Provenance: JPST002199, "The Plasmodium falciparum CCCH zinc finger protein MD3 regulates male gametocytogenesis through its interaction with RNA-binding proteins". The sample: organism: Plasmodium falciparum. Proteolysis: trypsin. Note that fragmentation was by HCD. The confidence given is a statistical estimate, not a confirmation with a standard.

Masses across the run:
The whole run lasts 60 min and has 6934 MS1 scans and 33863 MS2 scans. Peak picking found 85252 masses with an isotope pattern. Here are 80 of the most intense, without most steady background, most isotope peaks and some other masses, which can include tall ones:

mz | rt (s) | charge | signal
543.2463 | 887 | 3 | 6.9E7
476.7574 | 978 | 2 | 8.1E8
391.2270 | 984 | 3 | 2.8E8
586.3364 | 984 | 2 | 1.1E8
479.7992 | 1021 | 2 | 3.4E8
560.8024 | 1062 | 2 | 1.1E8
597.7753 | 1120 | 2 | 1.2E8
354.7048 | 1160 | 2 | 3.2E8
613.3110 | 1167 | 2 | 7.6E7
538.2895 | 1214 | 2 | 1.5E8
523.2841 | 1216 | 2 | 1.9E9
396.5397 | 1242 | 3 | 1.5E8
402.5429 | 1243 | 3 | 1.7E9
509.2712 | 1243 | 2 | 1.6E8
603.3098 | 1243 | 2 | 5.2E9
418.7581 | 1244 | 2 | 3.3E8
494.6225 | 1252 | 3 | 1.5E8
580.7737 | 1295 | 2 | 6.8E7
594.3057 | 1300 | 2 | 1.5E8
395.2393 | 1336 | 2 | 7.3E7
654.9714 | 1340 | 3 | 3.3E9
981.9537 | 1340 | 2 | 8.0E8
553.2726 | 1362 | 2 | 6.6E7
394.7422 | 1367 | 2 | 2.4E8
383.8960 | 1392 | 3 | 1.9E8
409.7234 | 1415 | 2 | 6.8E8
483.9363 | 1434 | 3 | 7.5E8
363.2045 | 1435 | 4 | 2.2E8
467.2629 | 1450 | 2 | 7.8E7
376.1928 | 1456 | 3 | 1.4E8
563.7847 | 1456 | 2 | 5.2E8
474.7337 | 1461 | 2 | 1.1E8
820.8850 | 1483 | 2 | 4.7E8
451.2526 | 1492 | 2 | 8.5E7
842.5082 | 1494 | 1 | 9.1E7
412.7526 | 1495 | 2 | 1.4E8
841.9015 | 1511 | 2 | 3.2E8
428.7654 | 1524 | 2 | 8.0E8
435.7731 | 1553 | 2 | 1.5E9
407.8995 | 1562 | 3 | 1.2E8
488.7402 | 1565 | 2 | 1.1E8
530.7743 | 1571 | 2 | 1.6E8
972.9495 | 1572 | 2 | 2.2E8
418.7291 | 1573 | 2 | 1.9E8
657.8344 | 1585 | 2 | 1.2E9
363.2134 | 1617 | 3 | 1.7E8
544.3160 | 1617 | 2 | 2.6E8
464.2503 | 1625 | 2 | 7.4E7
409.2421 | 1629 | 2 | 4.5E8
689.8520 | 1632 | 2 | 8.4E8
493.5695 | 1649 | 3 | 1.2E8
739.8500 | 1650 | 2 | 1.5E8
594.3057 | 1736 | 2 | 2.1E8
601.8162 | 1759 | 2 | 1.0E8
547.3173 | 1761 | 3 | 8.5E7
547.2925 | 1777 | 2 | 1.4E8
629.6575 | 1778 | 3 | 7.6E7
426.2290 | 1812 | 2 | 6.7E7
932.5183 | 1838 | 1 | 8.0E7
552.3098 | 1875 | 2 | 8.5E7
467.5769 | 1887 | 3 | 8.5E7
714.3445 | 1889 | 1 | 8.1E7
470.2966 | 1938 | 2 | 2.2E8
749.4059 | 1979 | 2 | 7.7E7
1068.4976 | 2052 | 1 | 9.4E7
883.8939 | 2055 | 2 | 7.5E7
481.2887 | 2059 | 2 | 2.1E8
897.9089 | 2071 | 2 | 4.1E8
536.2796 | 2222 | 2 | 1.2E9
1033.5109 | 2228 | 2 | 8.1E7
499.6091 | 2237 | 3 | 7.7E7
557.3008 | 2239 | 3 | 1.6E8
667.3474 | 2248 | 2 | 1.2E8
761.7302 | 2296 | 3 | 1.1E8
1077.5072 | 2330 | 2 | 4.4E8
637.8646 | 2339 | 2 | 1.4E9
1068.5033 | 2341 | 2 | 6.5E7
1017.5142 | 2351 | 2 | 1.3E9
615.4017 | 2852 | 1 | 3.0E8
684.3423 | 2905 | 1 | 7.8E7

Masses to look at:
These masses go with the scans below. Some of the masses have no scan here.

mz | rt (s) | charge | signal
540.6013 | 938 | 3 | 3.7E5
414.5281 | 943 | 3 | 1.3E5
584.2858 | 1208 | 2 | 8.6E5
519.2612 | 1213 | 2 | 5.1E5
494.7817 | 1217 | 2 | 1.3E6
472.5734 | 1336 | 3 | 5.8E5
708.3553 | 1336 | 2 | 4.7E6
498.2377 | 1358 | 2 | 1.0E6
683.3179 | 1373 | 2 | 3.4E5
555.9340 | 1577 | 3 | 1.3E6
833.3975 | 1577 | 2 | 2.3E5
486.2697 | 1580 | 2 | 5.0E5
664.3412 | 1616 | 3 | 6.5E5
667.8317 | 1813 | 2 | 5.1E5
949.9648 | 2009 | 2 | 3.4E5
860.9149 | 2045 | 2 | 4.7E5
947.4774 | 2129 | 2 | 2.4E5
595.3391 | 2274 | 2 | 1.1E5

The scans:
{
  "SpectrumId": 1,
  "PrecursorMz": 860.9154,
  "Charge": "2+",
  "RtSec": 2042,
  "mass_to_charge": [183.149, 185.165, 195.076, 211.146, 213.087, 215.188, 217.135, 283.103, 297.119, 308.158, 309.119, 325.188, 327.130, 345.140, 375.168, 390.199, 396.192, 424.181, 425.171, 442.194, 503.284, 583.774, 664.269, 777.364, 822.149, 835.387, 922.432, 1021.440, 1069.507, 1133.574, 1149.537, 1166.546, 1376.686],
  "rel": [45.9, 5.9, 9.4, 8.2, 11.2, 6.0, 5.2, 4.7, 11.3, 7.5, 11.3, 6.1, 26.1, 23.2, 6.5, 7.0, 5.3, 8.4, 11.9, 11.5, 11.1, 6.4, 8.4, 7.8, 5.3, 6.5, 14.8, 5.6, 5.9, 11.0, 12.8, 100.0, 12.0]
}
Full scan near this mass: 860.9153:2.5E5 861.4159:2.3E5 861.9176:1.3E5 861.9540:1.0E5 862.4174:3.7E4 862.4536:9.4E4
Peak annotations: 390.199 = y3 +NEK | 503.284 = y4 +I | 835.387 = y7 +SNM | 922.432 = y8 +S | 1069.507 = y9 +F | 1166.546 = y10 +P | 583.774 = y10++ | 1376.686 = y12 +PI | 345.140 = b3 +ETN | 442.194 = b4 +P | 1149.537 = y10-NH3 | 213.087 = b2-H2O | 327.130 = b3-H2O | 424.181 = b4-H2O | 425.171 = b4-NH3 | 183.149 = internal-PI-CO | 211.146 = internal-PI | 325.188 = internal-NPI
Peptide: ETNPIPFSSNMINEK
ID confidence: very high, 99%

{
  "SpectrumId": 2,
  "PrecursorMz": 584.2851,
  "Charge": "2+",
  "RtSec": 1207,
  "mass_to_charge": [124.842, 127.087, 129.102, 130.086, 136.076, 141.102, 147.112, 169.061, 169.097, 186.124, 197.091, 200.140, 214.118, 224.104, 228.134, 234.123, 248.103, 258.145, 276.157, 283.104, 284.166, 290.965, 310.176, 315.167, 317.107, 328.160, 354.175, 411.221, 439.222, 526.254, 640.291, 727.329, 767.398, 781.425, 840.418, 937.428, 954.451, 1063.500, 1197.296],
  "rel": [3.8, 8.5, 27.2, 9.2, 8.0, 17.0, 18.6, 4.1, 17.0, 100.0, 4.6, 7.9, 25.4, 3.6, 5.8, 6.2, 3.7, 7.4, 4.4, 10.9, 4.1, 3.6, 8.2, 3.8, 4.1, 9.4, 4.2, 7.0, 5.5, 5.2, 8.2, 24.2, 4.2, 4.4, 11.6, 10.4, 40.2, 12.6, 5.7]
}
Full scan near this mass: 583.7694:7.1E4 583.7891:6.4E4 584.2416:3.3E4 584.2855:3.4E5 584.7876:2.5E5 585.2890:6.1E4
Peak annotations: 147.112 = y1 +K | 310.176 = y2 +Y | 411.221 = y3 +T | 526.254 = y4 +D | 640.291 = y5 +N | 727.329 = y6 +S | 840.418 = y7 +L | 954.451 = y8 +N | 214.118 = b2 +NV | 328.160 = b3 +N | 129.102 = y1-H2O | 130.086 = y1-NH3 | 937.428 = y8-NH3 | 197.091 = b2-NH3 | 186.124 = a2 | 200.140 = internal-NL-CO | 228.134 = internal-NL | 315.167 = internal-NLS | 317.107 = internal-SND | 136.076 = immonium Y
Peptide: NVNLSNDTYK
ID confidence: very high, 99%

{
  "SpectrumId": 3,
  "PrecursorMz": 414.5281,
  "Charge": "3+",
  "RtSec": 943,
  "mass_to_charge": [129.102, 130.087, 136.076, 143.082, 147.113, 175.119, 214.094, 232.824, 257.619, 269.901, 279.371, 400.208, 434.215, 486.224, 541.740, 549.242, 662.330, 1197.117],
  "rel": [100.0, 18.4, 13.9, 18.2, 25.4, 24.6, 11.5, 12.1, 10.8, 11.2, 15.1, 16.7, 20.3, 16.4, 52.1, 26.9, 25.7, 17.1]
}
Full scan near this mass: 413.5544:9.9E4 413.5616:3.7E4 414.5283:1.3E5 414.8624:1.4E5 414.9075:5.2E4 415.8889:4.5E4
Peak annotations: 175.119 = y1 +R | 434.215 = y3 +C(cam)V | 549.242 = y4 +D | 662.330 = y5 +L | 486.224 = y8++ +GDH | 143.082 = b2 +AA | 541.740 = y9-NH3++
Peptide: AAQGDHLDC(cam)VR
ID confidence: very high, 99%

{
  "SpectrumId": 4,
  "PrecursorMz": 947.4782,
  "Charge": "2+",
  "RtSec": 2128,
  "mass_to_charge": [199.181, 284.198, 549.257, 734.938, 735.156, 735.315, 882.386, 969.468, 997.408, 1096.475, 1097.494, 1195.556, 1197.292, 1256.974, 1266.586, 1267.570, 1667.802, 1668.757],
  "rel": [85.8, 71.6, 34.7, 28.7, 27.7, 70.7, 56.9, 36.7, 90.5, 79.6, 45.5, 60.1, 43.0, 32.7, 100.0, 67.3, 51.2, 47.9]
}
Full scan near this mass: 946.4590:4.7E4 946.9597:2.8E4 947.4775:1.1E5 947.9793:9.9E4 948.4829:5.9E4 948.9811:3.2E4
Peak annotations: 549.257 = y5 | 735.315 = y7 +GE | 882.386 = y8 +F | 997.408 = y9 +D | 1096.475 = y10 +V | 1195.556 = y11 +V | 1266.586 = y12 +A | 1667.802 = y17 | 284.198 = b3 +IIG | 199.181 = a2
Peptide: IIGASSVAVVDFGEDSAEK
ID confidence: very high, 99%

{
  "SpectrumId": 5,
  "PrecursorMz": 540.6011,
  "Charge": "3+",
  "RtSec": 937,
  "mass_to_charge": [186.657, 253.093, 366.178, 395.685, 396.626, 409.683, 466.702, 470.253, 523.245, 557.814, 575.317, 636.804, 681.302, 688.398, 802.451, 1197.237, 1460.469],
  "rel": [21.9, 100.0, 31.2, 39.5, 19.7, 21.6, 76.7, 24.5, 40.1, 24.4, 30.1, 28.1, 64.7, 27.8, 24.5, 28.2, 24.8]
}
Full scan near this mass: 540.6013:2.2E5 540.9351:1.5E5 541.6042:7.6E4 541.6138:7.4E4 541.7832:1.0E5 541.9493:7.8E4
Peak annotations: 575.317 = y5 | 688.398 = y6 +I | 802.451 = y7 +N | 470.253 = y8++ +H | 253.093 = b2 +HD | 366.178 = b3 +I | 681.302 = b6 +SNN | 409.683 = b7++ +H | 466.702 = b8++ +N | 523.245 = b9++ +I | 636.804 = b11++ +IN
Peptide: HDISNNHNIINNSK
ID confidence: very high, 99%

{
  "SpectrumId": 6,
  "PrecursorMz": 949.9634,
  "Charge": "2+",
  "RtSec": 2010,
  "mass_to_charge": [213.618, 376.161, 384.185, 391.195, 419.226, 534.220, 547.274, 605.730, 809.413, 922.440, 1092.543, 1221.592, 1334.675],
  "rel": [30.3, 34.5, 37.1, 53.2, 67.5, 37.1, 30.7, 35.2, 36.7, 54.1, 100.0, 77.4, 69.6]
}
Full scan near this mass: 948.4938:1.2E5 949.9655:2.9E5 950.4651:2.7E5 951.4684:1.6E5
Peak annotations: 419.226 = y4 | 922.440 = y8 | 1092.543 = y10 +AV | 1221.592 = y11 +E | 1334.675 = y12 +L | 384.185 = b4-H2O | 376.161 = internal-NNF
Peptide: LSNSYLEAVNNFQNASK
ID confidence: high, 90%

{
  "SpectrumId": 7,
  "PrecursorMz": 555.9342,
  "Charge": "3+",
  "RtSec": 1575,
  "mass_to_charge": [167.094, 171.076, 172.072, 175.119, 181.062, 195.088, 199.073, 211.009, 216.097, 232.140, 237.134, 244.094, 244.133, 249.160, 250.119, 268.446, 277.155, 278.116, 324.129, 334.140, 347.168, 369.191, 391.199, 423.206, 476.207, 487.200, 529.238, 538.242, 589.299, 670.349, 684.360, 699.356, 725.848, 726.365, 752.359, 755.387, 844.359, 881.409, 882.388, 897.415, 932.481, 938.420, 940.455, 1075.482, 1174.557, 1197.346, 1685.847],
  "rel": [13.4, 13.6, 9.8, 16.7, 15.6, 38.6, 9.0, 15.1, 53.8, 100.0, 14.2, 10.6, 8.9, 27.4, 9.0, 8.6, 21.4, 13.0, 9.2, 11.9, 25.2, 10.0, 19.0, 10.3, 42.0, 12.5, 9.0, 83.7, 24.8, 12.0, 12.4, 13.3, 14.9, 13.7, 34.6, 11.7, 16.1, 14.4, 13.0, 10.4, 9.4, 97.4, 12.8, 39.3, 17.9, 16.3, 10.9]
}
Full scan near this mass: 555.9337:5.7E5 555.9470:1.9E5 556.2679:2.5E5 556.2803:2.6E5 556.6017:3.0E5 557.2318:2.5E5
Peak annotations: 175.119 = y1 +R | 232.140 = y2 +G | 347.168 = y3 +D | 476.207 = y4 +E | 589.299 = y5 +L | 752.359 = y6 +Y | 881.409 = y7 +E | 938.420 = y8 +G | 1075.482 = y9 +H | 538.242 = y9++ | 1174.557 = y10 +V | 725.848 = y12++ +YL | 216.097 = b2 +TN | 529.238 = y9-H2O++ | 199.073 = b2-NH3 | 897.415 = b8-NH3 | 167.094 = internal-HG-CO | 195.088 = internal-HG | 237.134 = internal-VH | 249.160 = internal-YL-CO | 250.119 = internal-NY-CO | 277.155 = internal-YL | 278.116 = internal-NY | 324.129 = internal-HGE | 391.199 = internal-NYL
Peptide: TNYLVHGEYLEDGR
ID confidence: very high, 99%

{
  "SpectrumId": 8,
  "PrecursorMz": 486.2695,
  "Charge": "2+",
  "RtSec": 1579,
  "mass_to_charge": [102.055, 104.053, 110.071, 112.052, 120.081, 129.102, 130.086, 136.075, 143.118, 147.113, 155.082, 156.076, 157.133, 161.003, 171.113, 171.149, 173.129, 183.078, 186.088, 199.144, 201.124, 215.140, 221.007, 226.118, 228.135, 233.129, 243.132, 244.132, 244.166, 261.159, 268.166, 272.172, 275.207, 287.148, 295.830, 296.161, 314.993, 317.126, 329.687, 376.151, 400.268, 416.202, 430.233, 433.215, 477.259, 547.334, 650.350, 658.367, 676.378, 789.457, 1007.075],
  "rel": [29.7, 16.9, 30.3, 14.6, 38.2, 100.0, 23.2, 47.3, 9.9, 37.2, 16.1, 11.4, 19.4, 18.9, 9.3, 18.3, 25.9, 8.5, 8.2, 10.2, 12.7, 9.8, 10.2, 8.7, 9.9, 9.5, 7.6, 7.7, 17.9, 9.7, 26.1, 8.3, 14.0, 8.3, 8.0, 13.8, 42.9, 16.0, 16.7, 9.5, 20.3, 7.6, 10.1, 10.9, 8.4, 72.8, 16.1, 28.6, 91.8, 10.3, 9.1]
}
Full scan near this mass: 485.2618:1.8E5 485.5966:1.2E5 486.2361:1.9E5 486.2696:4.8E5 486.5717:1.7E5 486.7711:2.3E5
Peak annotations: 147.113 = y1 +K | 244.166 = y2 +P | 400.268 = y3 +R | 547.334 = y4 +F | 676.378 = y5 +E | 789.457 = y6 +I | 183.078 = b2 +(pyro)-QA | 296.161 = b3 +I | 129.102 = y1-H2O | 130.086 = y1-NH3 | 658.367 = y5-H2O | 329.687 = y5-H2O++ | 155.082 = a2 | 268.166 = a3 | 477.259 = precursor-H2O++ | 215.140 = internal-IE-CO | 243.132 = internal-IE | 102.055 = immonium E | 120.081 = immonium F
Peptide: (pyro)-QAIEFRPK
ID confidence: very high, 99%

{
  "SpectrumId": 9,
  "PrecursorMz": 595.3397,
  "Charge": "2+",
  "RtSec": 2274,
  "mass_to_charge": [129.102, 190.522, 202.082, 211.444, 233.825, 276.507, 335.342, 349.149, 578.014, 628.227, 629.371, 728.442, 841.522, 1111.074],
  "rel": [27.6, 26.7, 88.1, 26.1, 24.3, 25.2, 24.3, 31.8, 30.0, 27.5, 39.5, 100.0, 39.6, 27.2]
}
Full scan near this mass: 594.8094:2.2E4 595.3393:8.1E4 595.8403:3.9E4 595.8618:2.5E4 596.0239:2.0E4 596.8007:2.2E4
Peak annotations: 629.371 = y5 | 728.442 = y6 +V | 841.522 = y7 +I | 202.082 = b2 +SN | 349.149 = b3 +F
Peptide: SNFIVQVLNR
ID confidence: high, 90%

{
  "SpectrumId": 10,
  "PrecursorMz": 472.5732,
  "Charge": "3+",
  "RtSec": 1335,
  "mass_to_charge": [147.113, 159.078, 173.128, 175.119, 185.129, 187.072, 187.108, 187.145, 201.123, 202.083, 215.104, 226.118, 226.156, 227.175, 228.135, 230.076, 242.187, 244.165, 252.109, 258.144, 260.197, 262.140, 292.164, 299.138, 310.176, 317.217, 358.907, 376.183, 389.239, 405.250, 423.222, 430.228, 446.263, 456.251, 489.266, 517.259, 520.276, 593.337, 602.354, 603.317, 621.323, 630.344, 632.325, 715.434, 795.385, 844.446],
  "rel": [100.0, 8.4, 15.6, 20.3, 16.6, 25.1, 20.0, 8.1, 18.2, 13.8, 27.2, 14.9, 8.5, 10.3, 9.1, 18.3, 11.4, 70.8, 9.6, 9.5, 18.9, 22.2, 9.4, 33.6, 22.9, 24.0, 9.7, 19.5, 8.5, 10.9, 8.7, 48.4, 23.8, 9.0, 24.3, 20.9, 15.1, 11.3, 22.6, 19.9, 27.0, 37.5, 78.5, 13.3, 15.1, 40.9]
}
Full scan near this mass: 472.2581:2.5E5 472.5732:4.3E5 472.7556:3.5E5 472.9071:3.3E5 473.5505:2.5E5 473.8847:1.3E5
Peak annotations: 147.113 = y1 +K | 260.197 = y2 +L | 317.217 = y3 +G | 446.263 = y4 +E | 632.325 = y6 +GE | 795.385 = y7 +Y | 242.187 = b2 +KI | 405.250 = b3 +Y | 520.276 = b4 +D | 621.323 = b5 +T | 603.317 = b5-H2O
Peptide: KIYDTYGEEGLK
ID confidence: very high, 99%

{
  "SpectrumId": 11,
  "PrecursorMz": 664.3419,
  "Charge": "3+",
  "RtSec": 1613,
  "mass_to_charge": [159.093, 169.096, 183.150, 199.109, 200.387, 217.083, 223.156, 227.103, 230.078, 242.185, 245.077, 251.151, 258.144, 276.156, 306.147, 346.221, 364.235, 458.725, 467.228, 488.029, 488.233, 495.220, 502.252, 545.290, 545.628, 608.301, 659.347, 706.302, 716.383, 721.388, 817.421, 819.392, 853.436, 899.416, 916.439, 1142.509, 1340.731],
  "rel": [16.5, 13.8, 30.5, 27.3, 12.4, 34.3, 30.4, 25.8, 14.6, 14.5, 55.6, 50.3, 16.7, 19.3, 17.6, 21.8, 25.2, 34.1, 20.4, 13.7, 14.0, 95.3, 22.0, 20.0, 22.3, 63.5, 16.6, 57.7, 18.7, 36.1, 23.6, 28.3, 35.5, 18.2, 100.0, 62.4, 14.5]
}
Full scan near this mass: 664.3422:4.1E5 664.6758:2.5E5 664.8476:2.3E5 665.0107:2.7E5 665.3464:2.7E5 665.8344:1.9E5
Peak annotations: 706.302 = y6 | 819.392 = y7 +I | 916.439 = y8 +P | 458.725 = y8++ | 817.421 = y14++ | 545.290 = y14+++ | 245.077 = b2 +DE | 495.220 = b4 +IH | 608.301 = b5 +I | 721.388 = b6 +I | 899.416 = y8-NH3 | 217.083 = a2 | 467.228 = a4 | 199.109 = internal-PE-CO | 223.156 = internal-IH-CO | 227.103 = internal-PE | 230.078 = internal-DN | 242.185 = internal-IK | 251.151 = internal-IH | 364.235 = internal-IHI | 545.628 = y14+++ M+1
Peptide: DEIHIIKPEPINTDNDK
ID confidence: very high, 99%

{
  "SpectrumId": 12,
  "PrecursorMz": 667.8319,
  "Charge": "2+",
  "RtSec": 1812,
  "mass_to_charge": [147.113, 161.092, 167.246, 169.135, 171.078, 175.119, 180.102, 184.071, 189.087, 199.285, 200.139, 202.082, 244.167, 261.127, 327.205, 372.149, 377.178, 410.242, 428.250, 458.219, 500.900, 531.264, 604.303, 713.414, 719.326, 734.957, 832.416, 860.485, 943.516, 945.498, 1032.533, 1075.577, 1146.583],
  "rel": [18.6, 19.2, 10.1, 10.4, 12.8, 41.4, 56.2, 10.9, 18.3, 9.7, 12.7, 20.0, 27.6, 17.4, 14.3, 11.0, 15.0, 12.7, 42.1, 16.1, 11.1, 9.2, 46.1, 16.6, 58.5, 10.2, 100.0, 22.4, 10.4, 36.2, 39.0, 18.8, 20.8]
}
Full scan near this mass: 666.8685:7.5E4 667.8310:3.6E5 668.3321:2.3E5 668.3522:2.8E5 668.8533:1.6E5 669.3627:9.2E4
Peak annotations: 175.119 = y1 +R | 377.178 = y3 +SD | 604.303 = y5 +NL | 719.326 = y6 +D | 832.416 = y7 +L | 945.498 = y8 +L | 1032.533 = y9 +S | 1146.583 = y10 +N | 189.087 = b2 +TS | 171.078 = b2-H2O | 372.149 = b4-H2O | 161.092 = a2 | 184.071 = internal-SN-H2O | 202.082 = internal-SN | 428.250 = internal-NSLL
Peptide: TSNSLLDNLSDR
ID confidence: very high, 99%

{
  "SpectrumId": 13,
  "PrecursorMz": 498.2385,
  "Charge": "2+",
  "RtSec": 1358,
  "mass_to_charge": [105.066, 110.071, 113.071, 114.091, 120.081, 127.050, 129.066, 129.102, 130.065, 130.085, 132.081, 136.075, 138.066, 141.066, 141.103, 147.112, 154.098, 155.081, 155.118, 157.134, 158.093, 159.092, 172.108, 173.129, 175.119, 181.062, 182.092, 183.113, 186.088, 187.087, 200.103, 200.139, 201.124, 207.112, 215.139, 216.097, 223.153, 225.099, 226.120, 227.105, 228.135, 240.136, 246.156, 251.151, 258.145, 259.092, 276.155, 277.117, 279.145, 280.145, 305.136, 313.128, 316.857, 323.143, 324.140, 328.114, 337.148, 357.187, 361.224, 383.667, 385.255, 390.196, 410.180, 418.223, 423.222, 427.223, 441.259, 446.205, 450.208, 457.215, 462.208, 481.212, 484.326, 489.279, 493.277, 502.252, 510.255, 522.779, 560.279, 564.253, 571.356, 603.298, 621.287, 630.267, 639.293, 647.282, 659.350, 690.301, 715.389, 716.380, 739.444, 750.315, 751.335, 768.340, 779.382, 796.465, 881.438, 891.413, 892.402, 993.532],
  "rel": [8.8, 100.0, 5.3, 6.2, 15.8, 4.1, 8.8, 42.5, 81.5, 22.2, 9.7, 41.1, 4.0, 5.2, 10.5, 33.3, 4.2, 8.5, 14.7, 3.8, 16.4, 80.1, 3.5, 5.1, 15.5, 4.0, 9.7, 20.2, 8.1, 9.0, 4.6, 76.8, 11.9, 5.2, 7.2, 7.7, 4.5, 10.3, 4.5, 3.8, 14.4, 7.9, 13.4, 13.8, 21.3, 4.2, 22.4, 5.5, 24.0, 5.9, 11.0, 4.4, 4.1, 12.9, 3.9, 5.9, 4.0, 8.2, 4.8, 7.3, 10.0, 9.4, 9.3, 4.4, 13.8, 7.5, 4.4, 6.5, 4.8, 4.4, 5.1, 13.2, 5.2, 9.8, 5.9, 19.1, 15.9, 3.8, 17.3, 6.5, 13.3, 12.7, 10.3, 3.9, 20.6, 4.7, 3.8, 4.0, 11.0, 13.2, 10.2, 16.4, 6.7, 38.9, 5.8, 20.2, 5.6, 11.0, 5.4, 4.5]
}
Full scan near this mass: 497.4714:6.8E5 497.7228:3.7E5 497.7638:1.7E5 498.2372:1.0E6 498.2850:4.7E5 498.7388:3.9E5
Peak annotations: 147.112 = y1 +K | 276.155 = y2 +E | 423.222 = y3 +F | 510.255 = y4 +S | 639.293 = y5 +E | 768.340 = y6 +E | 228.135 = b2 +NL | 129.102 = y1-H2O | 130.085 = y1-NH3 | 258.145 = y2-H2O | 621.287 = y5-H2O | 200.139 = a2 | 120.081 = immonium F
Peptide: NLEESFEK
ID confidence: very high, 99%

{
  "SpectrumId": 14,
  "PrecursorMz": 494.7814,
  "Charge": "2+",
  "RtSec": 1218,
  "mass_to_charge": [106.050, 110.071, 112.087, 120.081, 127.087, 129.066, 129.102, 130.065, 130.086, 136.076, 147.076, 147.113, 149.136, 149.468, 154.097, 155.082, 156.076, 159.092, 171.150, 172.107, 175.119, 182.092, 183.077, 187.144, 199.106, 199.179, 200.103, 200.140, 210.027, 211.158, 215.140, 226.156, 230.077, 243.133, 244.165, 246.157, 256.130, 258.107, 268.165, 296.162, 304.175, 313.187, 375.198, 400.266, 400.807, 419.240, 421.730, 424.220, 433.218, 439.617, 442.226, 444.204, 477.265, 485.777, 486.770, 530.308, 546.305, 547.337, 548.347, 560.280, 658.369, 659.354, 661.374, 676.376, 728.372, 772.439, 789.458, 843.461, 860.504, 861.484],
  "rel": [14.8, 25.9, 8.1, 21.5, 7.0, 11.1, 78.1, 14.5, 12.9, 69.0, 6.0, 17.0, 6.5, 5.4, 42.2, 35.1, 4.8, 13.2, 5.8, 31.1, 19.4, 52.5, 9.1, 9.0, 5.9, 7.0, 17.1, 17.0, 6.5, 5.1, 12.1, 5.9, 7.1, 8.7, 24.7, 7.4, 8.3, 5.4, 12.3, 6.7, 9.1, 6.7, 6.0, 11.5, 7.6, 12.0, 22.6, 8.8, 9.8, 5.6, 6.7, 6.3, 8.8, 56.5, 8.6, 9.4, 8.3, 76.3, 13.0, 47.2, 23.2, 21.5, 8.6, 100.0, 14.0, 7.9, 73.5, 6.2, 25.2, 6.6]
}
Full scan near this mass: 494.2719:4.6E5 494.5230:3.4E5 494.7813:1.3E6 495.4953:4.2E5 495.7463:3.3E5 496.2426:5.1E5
Against scan 8, the neutral mass is about 17.02 Da heavier. Shared peaks include that scan's y1, y2, y3, y4, y5 and y6. Moved by the same mass: that scan's b2 to 200.103, b3 to 313.187.
Peak annotations: 147.113 = y1 +K | 244.165 = y2 +P | 400.266 = y3 +R | 547.337 = y4 +F | 676.376 = y5 +E | 789.458 = y6 +I | 860.504 = y7 +A | 200.103 = b2 +QA | 313.187 = b3 +I | 442.226 = b4 +E | 421.730 = b7++ +FRP | 129.102 = y1-H2O | 130.086 = y1-NH3 | 226.156 = y2-H2O | 530.308 = y4-NH3 | 658.369 = y5-H2O | 659.354 = y5-NH3 | 772.439 = y6-NH3 | 182.092 = b2-H2O | 183.077 = b2-NH3 | 296.162 = b3-NH3 | 424.220 = b4-H2O | 728.372 = b6-NH3 | 172.107 = a2 | 485.777 = precursor-H2O++ | 215.140 = internal-IE-CO | 243.133 = internal-IE | 304.175 = internal-FR | 433.218 = internal-EFR | 546.305 = internal-IEFR | 112.087 = immonium R-NH3 | 120.081 = immonium F
Peptide: QAIEFRPK
ID confidence: very high, 99%

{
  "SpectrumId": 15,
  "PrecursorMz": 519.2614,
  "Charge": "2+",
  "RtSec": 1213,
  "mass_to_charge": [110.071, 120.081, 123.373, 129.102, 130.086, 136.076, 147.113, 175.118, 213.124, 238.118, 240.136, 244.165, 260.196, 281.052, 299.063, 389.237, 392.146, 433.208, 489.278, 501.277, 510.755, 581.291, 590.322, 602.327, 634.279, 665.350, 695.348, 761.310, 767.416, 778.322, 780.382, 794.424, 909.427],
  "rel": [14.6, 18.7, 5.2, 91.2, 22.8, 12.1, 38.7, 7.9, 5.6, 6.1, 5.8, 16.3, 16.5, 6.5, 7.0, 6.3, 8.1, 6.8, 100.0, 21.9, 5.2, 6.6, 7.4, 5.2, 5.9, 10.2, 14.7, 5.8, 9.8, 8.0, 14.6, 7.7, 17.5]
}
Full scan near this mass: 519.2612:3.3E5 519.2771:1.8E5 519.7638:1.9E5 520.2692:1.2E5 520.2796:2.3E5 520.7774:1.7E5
Peak annotations: 147.113 = y1 +K | 260.196 = y2 +L | 389.237 = y3 +E | 665.350 = y5 +FE | 780.382 = y6 +D | 909.427 = y7 +E | 778.322 = b6 | 129.102 = y1-H2O | 130.086 = y1-NH3 | 240.136 = b2-H2O | 761.310 = b6-NH3 | 510.755 = precursor-NH3++ | 392.146 = internal-EDF | 120.081 = immonium F
Peptide: KEDFEELK
ID confidence: very high, 99%

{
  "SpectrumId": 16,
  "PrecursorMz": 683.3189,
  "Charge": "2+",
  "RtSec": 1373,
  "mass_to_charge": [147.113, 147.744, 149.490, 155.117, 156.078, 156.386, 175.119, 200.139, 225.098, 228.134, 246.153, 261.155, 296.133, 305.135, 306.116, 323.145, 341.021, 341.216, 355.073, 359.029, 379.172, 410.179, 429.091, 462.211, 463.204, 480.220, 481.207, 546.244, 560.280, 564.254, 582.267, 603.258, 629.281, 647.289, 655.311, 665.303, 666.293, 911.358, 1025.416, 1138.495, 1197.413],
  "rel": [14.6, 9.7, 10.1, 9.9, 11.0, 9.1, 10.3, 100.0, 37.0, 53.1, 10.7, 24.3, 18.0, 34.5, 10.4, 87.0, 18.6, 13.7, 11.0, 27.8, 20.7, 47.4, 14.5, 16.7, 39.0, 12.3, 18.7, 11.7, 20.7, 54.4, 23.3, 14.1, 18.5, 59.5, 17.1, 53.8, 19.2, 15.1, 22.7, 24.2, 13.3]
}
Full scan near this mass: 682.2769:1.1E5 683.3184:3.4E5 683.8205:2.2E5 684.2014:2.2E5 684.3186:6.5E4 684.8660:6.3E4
Peak annotations: 147.113 = y1 +K | 261.155 = y2 +N | 911.358 = y7 | 1025.416 = y8 +N | 1138.495 = y9 +L | 228.134 = b2 +NL | 341.216 = b3 +L | 200.139 = a2
Peptide: NLLNNEEYDNK
ID confidence: very high, 99%

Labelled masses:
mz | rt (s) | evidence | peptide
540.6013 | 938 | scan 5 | HDISNNHNIINNSK
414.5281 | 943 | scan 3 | AAQGDHLDC(cam)VR
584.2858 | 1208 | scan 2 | NVNLSNDTYK
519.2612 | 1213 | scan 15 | KEDFEELK
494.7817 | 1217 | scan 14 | QAIEFRPK
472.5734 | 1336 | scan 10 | KIYDTYGEEGLK
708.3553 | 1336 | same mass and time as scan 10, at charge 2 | KIYDTYGEEGLK
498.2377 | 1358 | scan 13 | NLEESFEK
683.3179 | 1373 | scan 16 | NLLNNEEYDNK
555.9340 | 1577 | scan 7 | TNYLVHGEYLEDGR
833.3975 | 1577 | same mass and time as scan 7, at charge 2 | TNYLVHGEYLEDGR
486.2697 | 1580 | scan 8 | (pyro)-QAIEFRPK
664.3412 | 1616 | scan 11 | DEIHIIKPEPINTDNDK
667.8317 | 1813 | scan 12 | TSNSLLDNLSDR
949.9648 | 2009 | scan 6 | LSNSYLEAVNNFQNASK
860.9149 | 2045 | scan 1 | ETNPIPFSSNMINEK
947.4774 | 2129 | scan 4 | IIGASSVAVVDFGEDSAEK
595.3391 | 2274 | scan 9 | SNFIVQVLNR